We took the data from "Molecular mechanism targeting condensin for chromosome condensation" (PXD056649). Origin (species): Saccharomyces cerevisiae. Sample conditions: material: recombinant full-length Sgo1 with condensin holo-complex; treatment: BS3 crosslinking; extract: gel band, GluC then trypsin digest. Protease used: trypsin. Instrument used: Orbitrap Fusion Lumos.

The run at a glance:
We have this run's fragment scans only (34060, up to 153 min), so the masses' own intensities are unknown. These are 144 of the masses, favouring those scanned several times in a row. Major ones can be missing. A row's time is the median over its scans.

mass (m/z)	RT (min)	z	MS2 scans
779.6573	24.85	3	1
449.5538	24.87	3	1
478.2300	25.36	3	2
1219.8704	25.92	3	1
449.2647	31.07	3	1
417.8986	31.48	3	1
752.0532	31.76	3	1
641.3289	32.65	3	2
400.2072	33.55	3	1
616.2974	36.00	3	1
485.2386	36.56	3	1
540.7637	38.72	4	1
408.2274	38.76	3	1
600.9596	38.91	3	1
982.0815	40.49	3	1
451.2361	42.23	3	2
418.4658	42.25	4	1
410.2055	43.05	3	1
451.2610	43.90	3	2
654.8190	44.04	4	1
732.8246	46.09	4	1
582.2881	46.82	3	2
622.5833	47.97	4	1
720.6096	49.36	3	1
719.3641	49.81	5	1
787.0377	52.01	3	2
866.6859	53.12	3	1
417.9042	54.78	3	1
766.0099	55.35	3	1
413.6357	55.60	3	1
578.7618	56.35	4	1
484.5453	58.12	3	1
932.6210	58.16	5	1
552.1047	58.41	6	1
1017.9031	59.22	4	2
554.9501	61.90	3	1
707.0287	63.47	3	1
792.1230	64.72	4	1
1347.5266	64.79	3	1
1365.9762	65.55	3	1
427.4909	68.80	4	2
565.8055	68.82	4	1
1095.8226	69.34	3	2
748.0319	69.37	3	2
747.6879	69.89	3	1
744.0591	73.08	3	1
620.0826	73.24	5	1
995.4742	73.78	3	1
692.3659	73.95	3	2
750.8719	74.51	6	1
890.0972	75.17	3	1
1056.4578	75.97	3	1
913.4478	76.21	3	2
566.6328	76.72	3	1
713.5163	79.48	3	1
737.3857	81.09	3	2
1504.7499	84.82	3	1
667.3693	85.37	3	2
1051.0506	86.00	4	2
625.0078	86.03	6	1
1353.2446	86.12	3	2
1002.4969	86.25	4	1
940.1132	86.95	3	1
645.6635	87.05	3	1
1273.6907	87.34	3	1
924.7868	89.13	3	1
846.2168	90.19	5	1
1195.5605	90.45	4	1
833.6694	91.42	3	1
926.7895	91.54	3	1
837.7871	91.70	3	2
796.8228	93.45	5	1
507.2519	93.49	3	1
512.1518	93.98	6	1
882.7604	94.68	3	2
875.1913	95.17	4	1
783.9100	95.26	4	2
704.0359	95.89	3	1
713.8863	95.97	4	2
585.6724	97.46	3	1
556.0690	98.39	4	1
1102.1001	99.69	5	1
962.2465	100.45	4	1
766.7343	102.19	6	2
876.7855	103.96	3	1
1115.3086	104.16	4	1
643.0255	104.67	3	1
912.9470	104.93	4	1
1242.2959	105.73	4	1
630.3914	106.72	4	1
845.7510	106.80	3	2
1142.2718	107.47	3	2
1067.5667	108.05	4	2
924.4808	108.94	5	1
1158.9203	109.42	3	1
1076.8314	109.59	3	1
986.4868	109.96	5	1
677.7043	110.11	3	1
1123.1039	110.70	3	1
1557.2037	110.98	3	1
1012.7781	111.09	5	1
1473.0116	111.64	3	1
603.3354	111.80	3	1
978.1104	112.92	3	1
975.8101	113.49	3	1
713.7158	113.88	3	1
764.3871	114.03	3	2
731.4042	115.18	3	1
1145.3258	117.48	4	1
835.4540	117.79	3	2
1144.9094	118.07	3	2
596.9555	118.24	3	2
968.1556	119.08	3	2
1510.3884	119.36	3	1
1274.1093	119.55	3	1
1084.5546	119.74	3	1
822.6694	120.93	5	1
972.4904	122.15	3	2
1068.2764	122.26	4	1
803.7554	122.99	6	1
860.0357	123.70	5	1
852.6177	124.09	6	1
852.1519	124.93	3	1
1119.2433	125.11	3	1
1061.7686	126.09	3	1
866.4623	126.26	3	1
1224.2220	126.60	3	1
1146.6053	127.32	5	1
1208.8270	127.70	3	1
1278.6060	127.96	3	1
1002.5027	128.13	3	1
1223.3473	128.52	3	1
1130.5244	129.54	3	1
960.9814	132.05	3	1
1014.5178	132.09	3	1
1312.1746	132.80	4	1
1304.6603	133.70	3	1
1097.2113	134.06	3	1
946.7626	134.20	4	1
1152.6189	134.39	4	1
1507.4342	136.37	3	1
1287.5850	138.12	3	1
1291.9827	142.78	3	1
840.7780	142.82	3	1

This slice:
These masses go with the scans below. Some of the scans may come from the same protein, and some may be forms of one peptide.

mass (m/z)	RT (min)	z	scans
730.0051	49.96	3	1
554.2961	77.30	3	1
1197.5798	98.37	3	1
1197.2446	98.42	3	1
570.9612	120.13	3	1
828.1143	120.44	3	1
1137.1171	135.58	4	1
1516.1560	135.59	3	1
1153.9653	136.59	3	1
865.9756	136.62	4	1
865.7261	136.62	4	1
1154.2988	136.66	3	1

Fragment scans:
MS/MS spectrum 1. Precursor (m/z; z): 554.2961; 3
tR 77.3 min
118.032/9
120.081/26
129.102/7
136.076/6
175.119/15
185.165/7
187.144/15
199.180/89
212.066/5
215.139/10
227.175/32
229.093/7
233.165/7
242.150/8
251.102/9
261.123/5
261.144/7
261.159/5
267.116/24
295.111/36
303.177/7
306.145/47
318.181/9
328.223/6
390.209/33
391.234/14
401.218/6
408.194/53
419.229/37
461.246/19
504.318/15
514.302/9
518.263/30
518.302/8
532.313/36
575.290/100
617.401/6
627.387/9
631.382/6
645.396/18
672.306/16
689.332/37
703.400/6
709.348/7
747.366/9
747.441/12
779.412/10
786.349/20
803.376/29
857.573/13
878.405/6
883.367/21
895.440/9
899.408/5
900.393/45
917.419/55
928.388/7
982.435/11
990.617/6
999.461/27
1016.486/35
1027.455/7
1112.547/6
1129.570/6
Fragment matches:
y1 +R	175.119
y2 +Q	303.177
y3 +S	390.209
y4 +A	461.246
y5 +G	518.263
y6 +G	575.290
y7 +N	689.332
y8 +N	803.376
y9 +N	917.419
y10 +V	1016.486
y11 +I	1129.570
b2 +II	227.175
b3 +T	328.223
b5 +GF	532.313
b6 +I	645.396
y7-17	672.306
y8-17	786.349
y9-18	899.408
y9-17	900.393
y10-17	999.461
y11-17	1112.547
y14-17^2+	709.348
b5-18	514.302
b6-18	627.387
a2	199.180
a5	504.318
a6	617.401
internal IT-28	187.144
internal IT	215.139
internal NN	229.093
internal FI-28	233.165
internal FI	261.159
internal TGF	306.145
internal GFI	318.181
internal ITGF	419.229
imm F	120.081
ID: IITGFIVNNNGGASQR, very high

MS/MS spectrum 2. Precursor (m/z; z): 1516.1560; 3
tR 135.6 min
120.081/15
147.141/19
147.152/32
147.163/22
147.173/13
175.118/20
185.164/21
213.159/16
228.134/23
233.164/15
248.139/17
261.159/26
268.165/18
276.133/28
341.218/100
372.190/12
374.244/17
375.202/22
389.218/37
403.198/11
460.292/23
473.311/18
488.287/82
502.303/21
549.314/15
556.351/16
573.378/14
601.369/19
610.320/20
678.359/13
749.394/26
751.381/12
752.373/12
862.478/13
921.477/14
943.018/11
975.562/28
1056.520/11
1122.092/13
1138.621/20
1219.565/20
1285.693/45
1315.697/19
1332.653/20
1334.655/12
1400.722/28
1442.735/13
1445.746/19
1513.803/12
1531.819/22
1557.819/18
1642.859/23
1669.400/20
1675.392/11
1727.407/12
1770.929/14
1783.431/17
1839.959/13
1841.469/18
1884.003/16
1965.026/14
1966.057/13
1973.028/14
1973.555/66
Fragment matches:
y1 +R	175.118
y4 +LFN	549.314
y5 +E	678.359
y6 +A	749.394
y6^2+	375.202
y7 +L	862.478
y8 +L	975.562
y9 +Y	1138.621
y10 +F	1285.693
y11 +D	1400.722
y12 +L	1513.803
y13 +E	1642.859
y14 +K	1770.929
y15 +I	1884.003
y29^2+	1783.431
y30^2+ +I	1839.959
y33^2+ +PGL	1973.555
b2 +IV	213.159
b3 +Q	341.218
b4 +F	488.287
b5 +L	601.369
y33-17^2+	1965.026
a2	185.164
a4	460.292
a5	573.378
internal VQ	228.134
internal FL-28	233.164
internal QF-28	248.139
internal FL	261.159
internal LPG	268.165
internal QF	276.133
internal FLL	374.244
internal QFL	389.218
internal IIQF	502.303
imm F	120.081
ID: IVQFLPGLIN[Deamidated]DQFGNYIIQFLLDIKELDFYLLAELFNR, very low; alternatively IVQFLPGLINDQFGN[Deamidated]YIIQFLLDIKELDFYLLAELFNR, very low; alternatively IVQFLPGLINDQFGNYIIQFLLDIKELDFYLLAELFNR isolated at M+1, very low; alternatively IVQFLPGLINDQFGNYIIQ[Deamidated]FLLDIKELDFYLLAELFNR, very low
A deamidated peptide is hard to tell from a heavier isotope of the unmodified one.

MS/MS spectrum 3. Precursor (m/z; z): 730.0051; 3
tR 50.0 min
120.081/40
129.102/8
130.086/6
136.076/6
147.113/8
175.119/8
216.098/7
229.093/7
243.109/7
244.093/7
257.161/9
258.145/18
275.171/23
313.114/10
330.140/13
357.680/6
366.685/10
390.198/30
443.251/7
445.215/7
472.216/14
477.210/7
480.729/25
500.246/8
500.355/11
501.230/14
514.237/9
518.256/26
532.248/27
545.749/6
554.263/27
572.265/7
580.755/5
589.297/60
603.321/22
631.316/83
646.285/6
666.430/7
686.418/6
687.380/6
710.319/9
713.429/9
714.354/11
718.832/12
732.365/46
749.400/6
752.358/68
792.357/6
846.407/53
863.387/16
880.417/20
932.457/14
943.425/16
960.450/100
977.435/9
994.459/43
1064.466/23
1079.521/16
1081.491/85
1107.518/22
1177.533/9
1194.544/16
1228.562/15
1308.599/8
Fragment matches:
y1 +K	147.113
y2 +Q	275.171
y3 +D	390.198
y4 +Q	518.256
y5 +A	589.297
y6 +Y	752.358
y7 +Q	880.417
y8 +N	994.459
y9 +S	1081.491
y10 +F	1228.562
b4	445.215
b5 +S	532.248
b6 +V	631.316
b7 +T	732.365
b7^2+	366.685
b8 +N	846.407
b9 +N	960.450
b9^2+	480.729
b10 +F	1107.518
b10^2+	554.263
b11 +S	1194.544
b12 +N	1308.599
b13^2+ +Q	718.832
y1-18	129.102
y1-17	130.086
y2-18	257.161
y2-17	258.145
y4-18	500.246
y4-17	501.230
y5-17	572.265
y7-17	863.387
y8-17	977.435
y9-17	1064.466
b5-18	514.237
b7-18	714.354
b7-18^2+	357.680
b9-17	943.425
b9-17^2+	472.216
b10-17^2+	545.749
b11-17	1177.533
b12-17^2+	646.285
b13-17^2+	710.319
a6	603.321
a9	932.457
a10	1079.521
internal TN	216.098
internal NN	229.093
internal NQ	243.109
internal QD	244.093
internal TNN	330.140
internal TNNF	477.210
imm F	120.081
imm Y	136.076
ID: RSNSSVTNNFSNQYAQDQK, very high

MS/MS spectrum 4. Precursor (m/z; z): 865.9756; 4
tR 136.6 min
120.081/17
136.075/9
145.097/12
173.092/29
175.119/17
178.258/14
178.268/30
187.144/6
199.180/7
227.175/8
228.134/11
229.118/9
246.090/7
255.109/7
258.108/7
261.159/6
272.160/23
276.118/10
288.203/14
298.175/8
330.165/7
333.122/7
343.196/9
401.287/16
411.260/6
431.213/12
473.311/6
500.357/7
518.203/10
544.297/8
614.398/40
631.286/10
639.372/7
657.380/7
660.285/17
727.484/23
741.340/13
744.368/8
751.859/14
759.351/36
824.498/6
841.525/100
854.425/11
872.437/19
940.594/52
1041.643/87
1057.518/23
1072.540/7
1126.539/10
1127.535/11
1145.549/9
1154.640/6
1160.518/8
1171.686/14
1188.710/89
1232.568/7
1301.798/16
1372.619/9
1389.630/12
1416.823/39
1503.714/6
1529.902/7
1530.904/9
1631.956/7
Fragment matches:
y1 +R	175.119
y2 +I	288.203
y3 +L	401.287
y4 +V	500.357
y5 +N	614.398
y6 +L	727.484
y7 +N	841.525
y8 +V	940.594
y9 +T	1041.643
y10 +F	1188.710
y11 +I	1301.798
y12 +D	1416.823
y13 +I	1529.902
b2 +TA	173.092
b3 +V	272.160
b4 +A	343.196
b7 +SDD	660.285
b8 +V	759.351
b9 +I	872.437
b11 +NA	1057.518
b14 +SMN	1389.630
y7-17	824.498
y10-17	1171.686
b8-18	741.340
b9-18	854.425
b12-18	1126.539
a2	145.097
internal IL-28	199.180
internal IL	227.175
internal IN	228.134
internal ID	229.118
internal MN	246.090
internal IF	261.159
internal TID	330.165
internal SMN	333.122
internal TTID	431.213
imm F	120.081
b12-18 M+1	1127.535
y13 M+1	1530.904
ID: TAVASDDVINASMNILLTTIDIFTVNLNVLIR isolated at M+1, very high

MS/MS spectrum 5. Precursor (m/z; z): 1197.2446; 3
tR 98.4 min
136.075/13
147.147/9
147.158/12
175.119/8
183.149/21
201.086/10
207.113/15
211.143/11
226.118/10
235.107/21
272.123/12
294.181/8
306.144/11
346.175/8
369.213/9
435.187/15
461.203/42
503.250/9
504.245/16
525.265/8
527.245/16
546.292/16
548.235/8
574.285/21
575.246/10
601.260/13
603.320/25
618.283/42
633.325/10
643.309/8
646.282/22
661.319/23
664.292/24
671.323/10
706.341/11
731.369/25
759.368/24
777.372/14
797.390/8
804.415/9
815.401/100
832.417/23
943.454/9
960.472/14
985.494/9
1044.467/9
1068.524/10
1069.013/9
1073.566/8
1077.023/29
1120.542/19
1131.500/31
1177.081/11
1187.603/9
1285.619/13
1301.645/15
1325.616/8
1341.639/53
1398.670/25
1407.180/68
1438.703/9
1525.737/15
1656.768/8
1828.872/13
Fragment matches:
y4	504.245
y5 +N	618.283
y6 +I	731.369
y7 +T	832.417
y8 +Q	960.472
y9 +L	1073.566
y10 +N	1187.603
y11 +N	1301.645
y12 +H	1438.703
y13 +S	1525.737
y14 +M	1656.768
y16 +TA	1828.872
y19^2+ +PQV	1077.023
y20^2+ +S	1120.542
y21^2+ +I	1177.081
y25^2+	1407.180
b2 +AY	235.107
b3 +A	306.144
b4 +E	435.187
b7 +ATG	664.292
b8 +I	777.372
y5-17	601.260
y8-17	943.454
y25-17^2+	1398.670
b7-18	646.282
b8-18	759.368
a2	207.113
internal IP-28	183.149
internal AE	201.086
internal IP	211.143
internal PQ	226.118
internal AEA	272.123
internal PFT	346.175
internal TGIP	369.213
internal PFTD	461.203
internal PFTDI	574.285
internal PFTDIS	661.319
imm Y	136.075
ID: AYAEATGIPFTDISPQVTAMSHNNLQTINNENK, very high

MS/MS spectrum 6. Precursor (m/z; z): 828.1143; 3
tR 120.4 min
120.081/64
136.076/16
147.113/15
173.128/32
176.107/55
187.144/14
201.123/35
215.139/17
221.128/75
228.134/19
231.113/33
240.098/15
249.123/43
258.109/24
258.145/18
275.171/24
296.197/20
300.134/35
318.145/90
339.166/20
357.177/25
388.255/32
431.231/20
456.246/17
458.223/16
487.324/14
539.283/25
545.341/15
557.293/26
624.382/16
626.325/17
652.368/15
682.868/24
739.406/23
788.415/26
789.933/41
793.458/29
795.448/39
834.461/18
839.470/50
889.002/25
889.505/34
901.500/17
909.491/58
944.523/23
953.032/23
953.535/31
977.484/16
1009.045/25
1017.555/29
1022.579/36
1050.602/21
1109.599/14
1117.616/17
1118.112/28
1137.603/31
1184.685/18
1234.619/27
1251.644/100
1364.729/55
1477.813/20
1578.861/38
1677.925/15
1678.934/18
Fragment matches:
y1 +K	147.113
y2 +Q	275.171
y3 +I	388.255
y4 +V	487.324
y5 +H	624.382
y7 +GN	795.448
y8 +N	909.491
y9 +L	1022.579
y10 +D	1137.603
y11 +N	1251.644
y11^2+	626.325
y12 +I	1364.729
y12^2+	682.868
y13 +L	1477.813
y13^2+	739.406
y14 +T	1578.861
y14^2+	789.933
y15 +V	1677.925
y15^2+	839.470
y16^2+ +V	889.002
y17^2+ +Q	953.032
y18^2+ +E	1017.555
y20^2+ +SI	1117.616
b2 +FT	249.123
y2-17	258.145
y11-17	1234.619
y17-17^2+	944.523
y18-17^2+	1009.045
b2-18	231.113
b3-18	318.145
b4-18	431.231
a2	221.128
internal SI-28	173.128
internal TL-28	187.144
internal SI	201.123
internal TL	215.139
internal QV	228.134
internal EQ-18	240.098
internal EQ	258.109
internal EQV-18	339.166
internal EQV	357.177
internal EQVV	456.246
internal SIEQ	458.223
imm F	120.081
y16^2+ M+1	889.505
y17^2+ M+1	953.535
y20^2+ M+1	1118.112
y15 M+1	1678.934
ID: FTSIEQVVTLINDLNGNHVIQK, very high

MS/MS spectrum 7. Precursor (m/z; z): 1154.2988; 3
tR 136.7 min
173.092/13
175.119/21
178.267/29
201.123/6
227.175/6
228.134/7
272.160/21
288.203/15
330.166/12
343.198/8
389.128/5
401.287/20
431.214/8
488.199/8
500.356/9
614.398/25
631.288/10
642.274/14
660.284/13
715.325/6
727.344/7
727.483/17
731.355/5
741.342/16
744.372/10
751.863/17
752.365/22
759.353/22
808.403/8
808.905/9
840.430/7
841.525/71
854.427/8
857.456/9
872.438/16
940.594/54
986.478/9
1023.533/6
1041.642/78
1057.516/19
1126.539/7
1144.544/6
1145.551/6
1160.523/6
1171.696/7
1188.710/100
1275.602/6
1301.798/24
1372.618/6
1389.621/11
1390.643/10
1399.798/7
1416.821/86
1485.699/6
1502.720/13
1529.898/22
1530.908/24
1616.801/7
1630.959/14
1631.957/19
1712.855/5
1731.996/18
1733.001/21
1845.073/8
Fragment matches:
y1 +R	175.119
y2 +I	288.203
y3 +L	401.287
y4 +V	500.356
y5 +N	614.398
y6 +L	727.483
y7 +N	841.525
y8 +V	940.594
y9 +T	1041.642
y10 +F	1188.710
y11 +I	1301.798
y12 +D	1416.821
y13 +I	1529.898
y14 +T	1630.959
y15 +T	1731.996
y16 +L	1845.073
b2 +TA	173.092
b3 +V	272.160
b4 +A	343.198
b7 +SDD	660.284
b8 +V	759.353
b9 +I	872.438
b10 +N	986.478
b11 +A	1057.516
b12 +S	1144.544
b14 +MN	1389.621
b15 +I	1502.720
y12-17	1399.798
b7-18	642.274
b8-18	741.342
b9-18	854.427
b12-18	1126.539
b15-17	1485.699
a8	731.355
internal TV	201.123
internal IL	227.175
internal IN	228.134
internal TID	330.166
internal ASDD	389.128
internal TTID	431.214
b12 M+1	1145.551
y13 M+1	1530.908
y14 M+1	1631.957
y15 M+1	1733.001
ID: TAVASDDVINASMNILLTTIDIFTVNLNVLIR isolated at M+1, very high

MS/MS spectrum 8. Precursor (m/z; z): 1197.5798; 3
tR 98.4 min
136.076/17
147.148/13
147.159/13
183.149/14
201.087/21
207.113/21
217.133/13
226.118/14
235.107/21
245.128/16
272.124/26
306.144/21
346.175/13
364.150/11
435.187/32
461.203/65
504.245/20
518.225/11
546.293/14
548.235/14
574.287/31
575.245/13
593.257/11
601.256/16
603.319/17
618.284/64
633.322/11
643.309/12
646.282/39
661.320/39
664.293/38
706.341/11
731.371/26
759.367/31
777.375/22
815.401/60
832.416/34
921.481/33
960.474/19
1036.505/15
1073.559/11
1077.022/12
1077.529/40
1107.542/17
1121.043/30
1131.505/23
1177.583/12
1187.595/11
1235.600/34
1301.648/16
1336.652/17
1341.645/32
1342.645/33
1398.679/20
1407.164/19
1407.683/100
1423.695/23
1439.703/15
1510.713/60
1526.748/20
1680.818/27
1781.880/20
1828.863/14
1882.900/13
Fragment matches:
y4	504.245
y5 +N	618.284
y6 +I	731.371
y7 +T	832.416
y8 +Q	960.474
y9 +L	1073.559
y10 +N	1187.595
y11 +N	1301.648
y16	1828.863
y19^2+ +PQV	1077.022
b2 +AY	235.107
b3 +A	306.144
b4 +E	435.187
b7 +ATG	664.293
b8 +I	777.375
y5-17	601.256
b7-18	646.282
b8-18	759.367
a2	207.113
internal AEA	272.124
internal PFT	346.175
internal YAE	364.150
internal PFTD	461.203
internal PFTDI	574.287
internal PFTDIS	661.320
imm Y	136.076
y19^2+ M+1	1077.529
ID: AYAEATGIPFTDISPQVTAMSHNNLQTINNENK isolated at M+1, moderate; alternatively AYAEATGIPFTDISPQ[Deamidated]VTAMSHNNLQTINNENK, very low
A deamidated peptide is hard to tell from a heavier isotope of the unmodified one.

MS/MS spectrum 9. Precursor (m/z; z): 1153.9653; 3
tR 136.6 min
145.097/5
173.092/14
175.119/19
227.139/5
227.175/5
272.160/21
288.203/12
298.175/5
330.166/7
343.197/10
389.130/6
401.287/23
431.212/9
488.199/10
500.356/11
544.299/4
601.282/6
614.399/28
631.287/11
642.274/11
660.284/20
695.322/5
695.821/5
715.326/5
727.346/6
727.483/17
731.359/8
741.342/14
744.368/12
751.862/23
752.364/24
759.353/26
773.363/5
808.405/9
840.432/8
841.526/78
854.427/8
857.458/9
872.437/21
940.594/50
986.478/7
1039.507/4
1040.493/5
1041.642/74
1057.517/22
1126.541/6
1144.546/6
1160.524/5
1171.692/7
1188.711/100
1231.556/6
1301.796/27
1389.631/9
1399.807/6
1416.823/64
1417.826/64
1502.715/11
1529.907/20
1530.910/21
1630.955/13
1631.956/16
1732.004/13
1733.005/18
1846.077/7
Fragment matches:
y1 +R	175.119
y2 +I	288.203
y3 +L	401.287
y4 +V	500.356
y5 +N	614.399
y6 +L	727.483
y7 +N	841.526
y8 +V	940.594
y9 +T	1041.642
y10 +F	1188.711
y11 +I	1301.796
y12 +D	1416.823
y13 +I	1529.907
y14 +T	1630.955
y15 +T	1732.004
b2 +TA	173.092
b3 +V	272.160
b4 +A	343.197
b7 +SDD	660.284
b8 +V	759.353
b9 +I	872.437
b10 +N	986.478
b11 +A	1057.517
b12 +S	1144.546
b14 +MN	1389.631
b15 +I	1502.715
y10-17	1171.692
y12-17	1399.807
b7-18	642.274
b8-18	741.342
b9-18	854.427
b11-18	1039.507
b11-17	1040.493
b12-18	1126.541
a2	145.097
a8	731.359
internal IL	227.175
internal TID	330.166
internal ASDD	389.130
internal TTID	431.212
y12 M+1	1417.826
y13 M+1	1530.910
y14 M+1	1631.956
y15 M+1	1733.005
ID: TAVASDDVINASMNILLTTIDIFTVNLNVLIR, very high

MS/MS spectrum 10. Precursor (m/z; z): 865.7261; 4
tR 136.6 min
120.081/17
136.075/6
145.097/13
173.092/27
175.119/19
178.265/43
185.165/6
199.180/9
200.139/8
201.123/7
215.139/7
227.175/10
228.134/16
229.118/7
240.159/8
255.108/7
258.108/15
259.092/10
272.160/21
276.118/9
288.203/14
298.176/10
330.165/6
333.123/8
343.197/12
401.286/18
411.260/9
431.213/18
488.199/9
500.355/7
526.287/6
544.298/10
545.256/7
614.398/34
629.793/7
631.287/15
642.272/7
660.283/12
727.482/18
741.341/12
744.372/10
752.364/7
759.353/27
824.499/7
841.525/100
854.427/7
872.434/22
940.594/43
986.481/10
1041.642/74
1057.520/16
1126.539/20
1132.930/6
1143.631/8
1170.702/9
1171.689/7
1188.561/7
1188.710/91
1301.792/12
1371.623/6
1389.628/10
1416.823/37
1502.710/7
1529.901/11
The same neutral mass as scan 9, in a different charge state and at about the same time. The peaks in common include that scan's y6, y7, y8, y9, y10, y11, y12 and y13.
Fragment matches:
y1 +R	175.119
y2 +I	288.203
y3 +L	401.286
y4 +V	500.355
y5 +N	614.398
y6 +L	727.482
y7 +N	841.525
y8 +V	940.594
y9 +T	1041.642
y10 +F	1188.710
y11 +I	1301.792
y12 +D	1416.823
y13 +I	1529.901
b2 +TA	173.092
b3 +V	272.160
b4 +A	343.197
b6 +SD	545.256
b7 +D	660.283
b8 +V	759.353
b9 +I	872.434
b10 +N	986.481
b11 +A	1057.520
b14 +SMN	1389.628
b15 +I	1502.710
y7-17	824.499
y10-18	1170.702
y10-17	1171.689
b7-18	642.272
b8-18	741.341
b9-18	854.427
b12-18	1126.539
b14-18	1371.623
a2	145.097
internal IL-28	199.180
internal IN-28	200.139
internal TV	201.123
internal LT	215.139
internal IL	227.175
internal IN	228.134
internal ID	229.118
internal TID	330.165
internal SMN	333.123
internal TTID	431.213
imm F	120.081
ID: TAVASDDVINASMNILLTTIDIFTVNLNVLIR, very high

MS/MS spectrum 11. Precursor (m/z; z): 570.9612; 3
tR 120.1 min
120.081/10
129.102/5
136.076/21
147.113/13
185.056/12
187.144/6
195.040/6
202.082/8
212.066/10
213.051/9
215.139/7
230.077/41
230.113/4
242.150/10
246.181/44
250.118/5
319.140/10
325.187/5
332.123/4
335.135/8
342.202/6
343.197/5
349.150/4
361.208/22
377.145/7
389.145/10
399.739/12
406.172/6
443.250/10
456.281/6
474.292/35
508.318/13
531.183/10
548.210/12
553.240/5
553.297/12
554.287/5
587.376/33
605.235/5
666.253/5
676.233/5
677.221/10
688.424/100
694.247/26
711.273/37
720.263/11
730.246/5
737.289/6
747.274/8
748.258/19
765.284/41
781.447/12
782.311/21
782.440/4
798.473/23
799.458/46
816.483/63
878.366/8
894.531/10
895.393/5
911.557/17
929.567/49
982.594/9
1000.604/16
Fragment matches:
y1 +K	147.113
y2 +V	246.181
y3 +D	361.208
y4 +L	474.292
y5 +L	587.376
y6 +T	688.424
y7 +Q	816.483
y8 +L	929.567
y9 +A	1000.604
b2 +DN	230.077
b3 +F	377.145
b5 +GN	548.210
b6 +Y	711.273
b7 +A	782.311
b8 +L	895.393
y1-18	129.102
y3-18	343.197
y4-18	456.281
y7-18	798.473
y7-17	799.458
y7-18^2+	399.739
y8-18	911.557
y9-18	982.594
b2-18	212.066
b2-17	213.051
b5-17	531.183
b6-17	694.247
b7-17	765.284
b8-17	878.366
a2	202.082
a3	349.150
internal TL-28	187.144
internal TL	215.139
internal QT	230.113
internal LQ	242.150
internal NFG	319.140
internal GNY	335.135
internal LLD	342.202
internal GNYA	406.172
internal TLLD	443.250
imm F	120.081
imm Y	136.076
ID: DNFGNYALQTLLDVK, very high

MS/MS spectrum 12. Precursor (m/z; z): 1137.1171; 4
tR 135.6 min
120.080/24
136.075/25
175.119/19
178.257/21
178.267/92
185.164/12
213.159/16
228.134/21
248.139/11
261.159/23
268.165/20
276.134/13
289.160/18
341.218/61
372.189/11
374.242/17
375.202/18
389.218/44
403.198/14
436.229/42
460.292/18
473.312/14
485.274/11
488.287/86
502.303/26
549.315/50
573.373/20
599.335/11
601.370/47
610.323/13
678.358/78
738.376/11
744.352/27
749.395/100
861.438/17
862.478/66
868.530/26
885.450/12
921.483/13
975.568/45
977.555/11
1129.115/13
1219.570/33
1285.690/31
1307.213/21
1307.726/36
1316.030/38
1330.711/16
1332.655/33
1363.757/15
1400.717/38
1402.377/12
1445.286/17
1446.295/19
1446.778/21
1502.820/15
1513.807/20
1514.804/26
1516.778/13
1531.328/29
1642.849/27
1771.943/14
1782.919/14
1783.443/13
Fragment matches:
y1 +R	175.119
y2 +N	289.160
y3 +F	436.229
y4 +L	549.315
y5 +E	678.358
y6 +A	749.395
y6^2+	375.202
y7 +L	862.478
y8 +L	975.568
y10 +FY	1285.690
y11 +D	1400.717
y12 +L	1513.807
y13 +E	1642.849
y21^2+	1307.213
y22^2+ +I	1363.757
y23^2+ +Y	1445.286
y29^2+	1782.919
b2 +IV	213.159
b3 +Q	341.218
b4 +F	488.287
b5 +L	601.370
b8 +PGL	868.530
a2	185.164
a4	460.292
a5	573.373
internal VQ	228.134
internal QF-28	248.139
internal FL	261.159
internal LPG	268.165
internal QF	276.134
internal FLL	374.242
internal QFL	389.218
internal IIQF	502.303
internal PGLIND	610.323
imm F	120.080
imm Y	136.075
y12 M+1	1514.804
ID: IVQFLPGLINDQFGNYIIQFLLDIKELDFYLLAELFNR, very high

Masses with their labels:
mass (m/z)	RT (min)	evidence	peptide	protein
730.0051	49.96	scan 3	RSNSSVTNNFSNQYAQDQK	MPT5
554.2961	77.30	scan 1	IITGFIVNNNGGASQR	MPT5
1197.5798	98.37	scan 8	AYAEATGIPFTDISPQVTAMSHNNLQTINNENK isolated at M+1 (uncertain)	MPT5
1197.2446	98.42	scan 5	AYAEATGIPFTDISPQVTAMSHNNLQTINNENK	MPT5
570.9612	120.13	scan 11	DNFGNYALQTLLDVK	MPT5
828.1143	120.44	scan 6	FTSIEQVVTLINDLNGNHVIQK	MPT5
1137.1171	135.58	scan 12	IVQFLPGLINDQFGNYIIQFLLDIKELDFYLLAELFNR	MPT5
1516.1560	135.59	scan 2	IVQFLPGLIN[Deamidated]DQFGNYIIQFLLDIKELDFYLLAELFNR (uncertain)	MPT5
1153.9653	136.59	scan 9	TAVASDDVINASMNILLTTIDIFTVNLNVLIR	MPT5
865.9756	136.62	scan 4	TAVASDDVINASMNILLTTIDIFTVNLNVLIR isolated at M+1	MPT5
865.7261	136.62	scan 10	TAVASDDVINASMNILLTTIDIFTVNLNVLIR	MPT5
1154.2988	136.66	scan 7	TAVASDDVINASMNILLTTIDIFTVNLNVLIR isolated at M+1	MPT5

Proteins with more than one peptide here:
- Scans 1, 2, 3, 4, 5, 6, 7, 8, 9, 10, 11 and 12: 7 peptides of Suppressor protein MPT5 (MPT5, P39016). These scans cover residues 326-347, 402-439, 467-529, 594-626 and 671-689 of its 859 residues.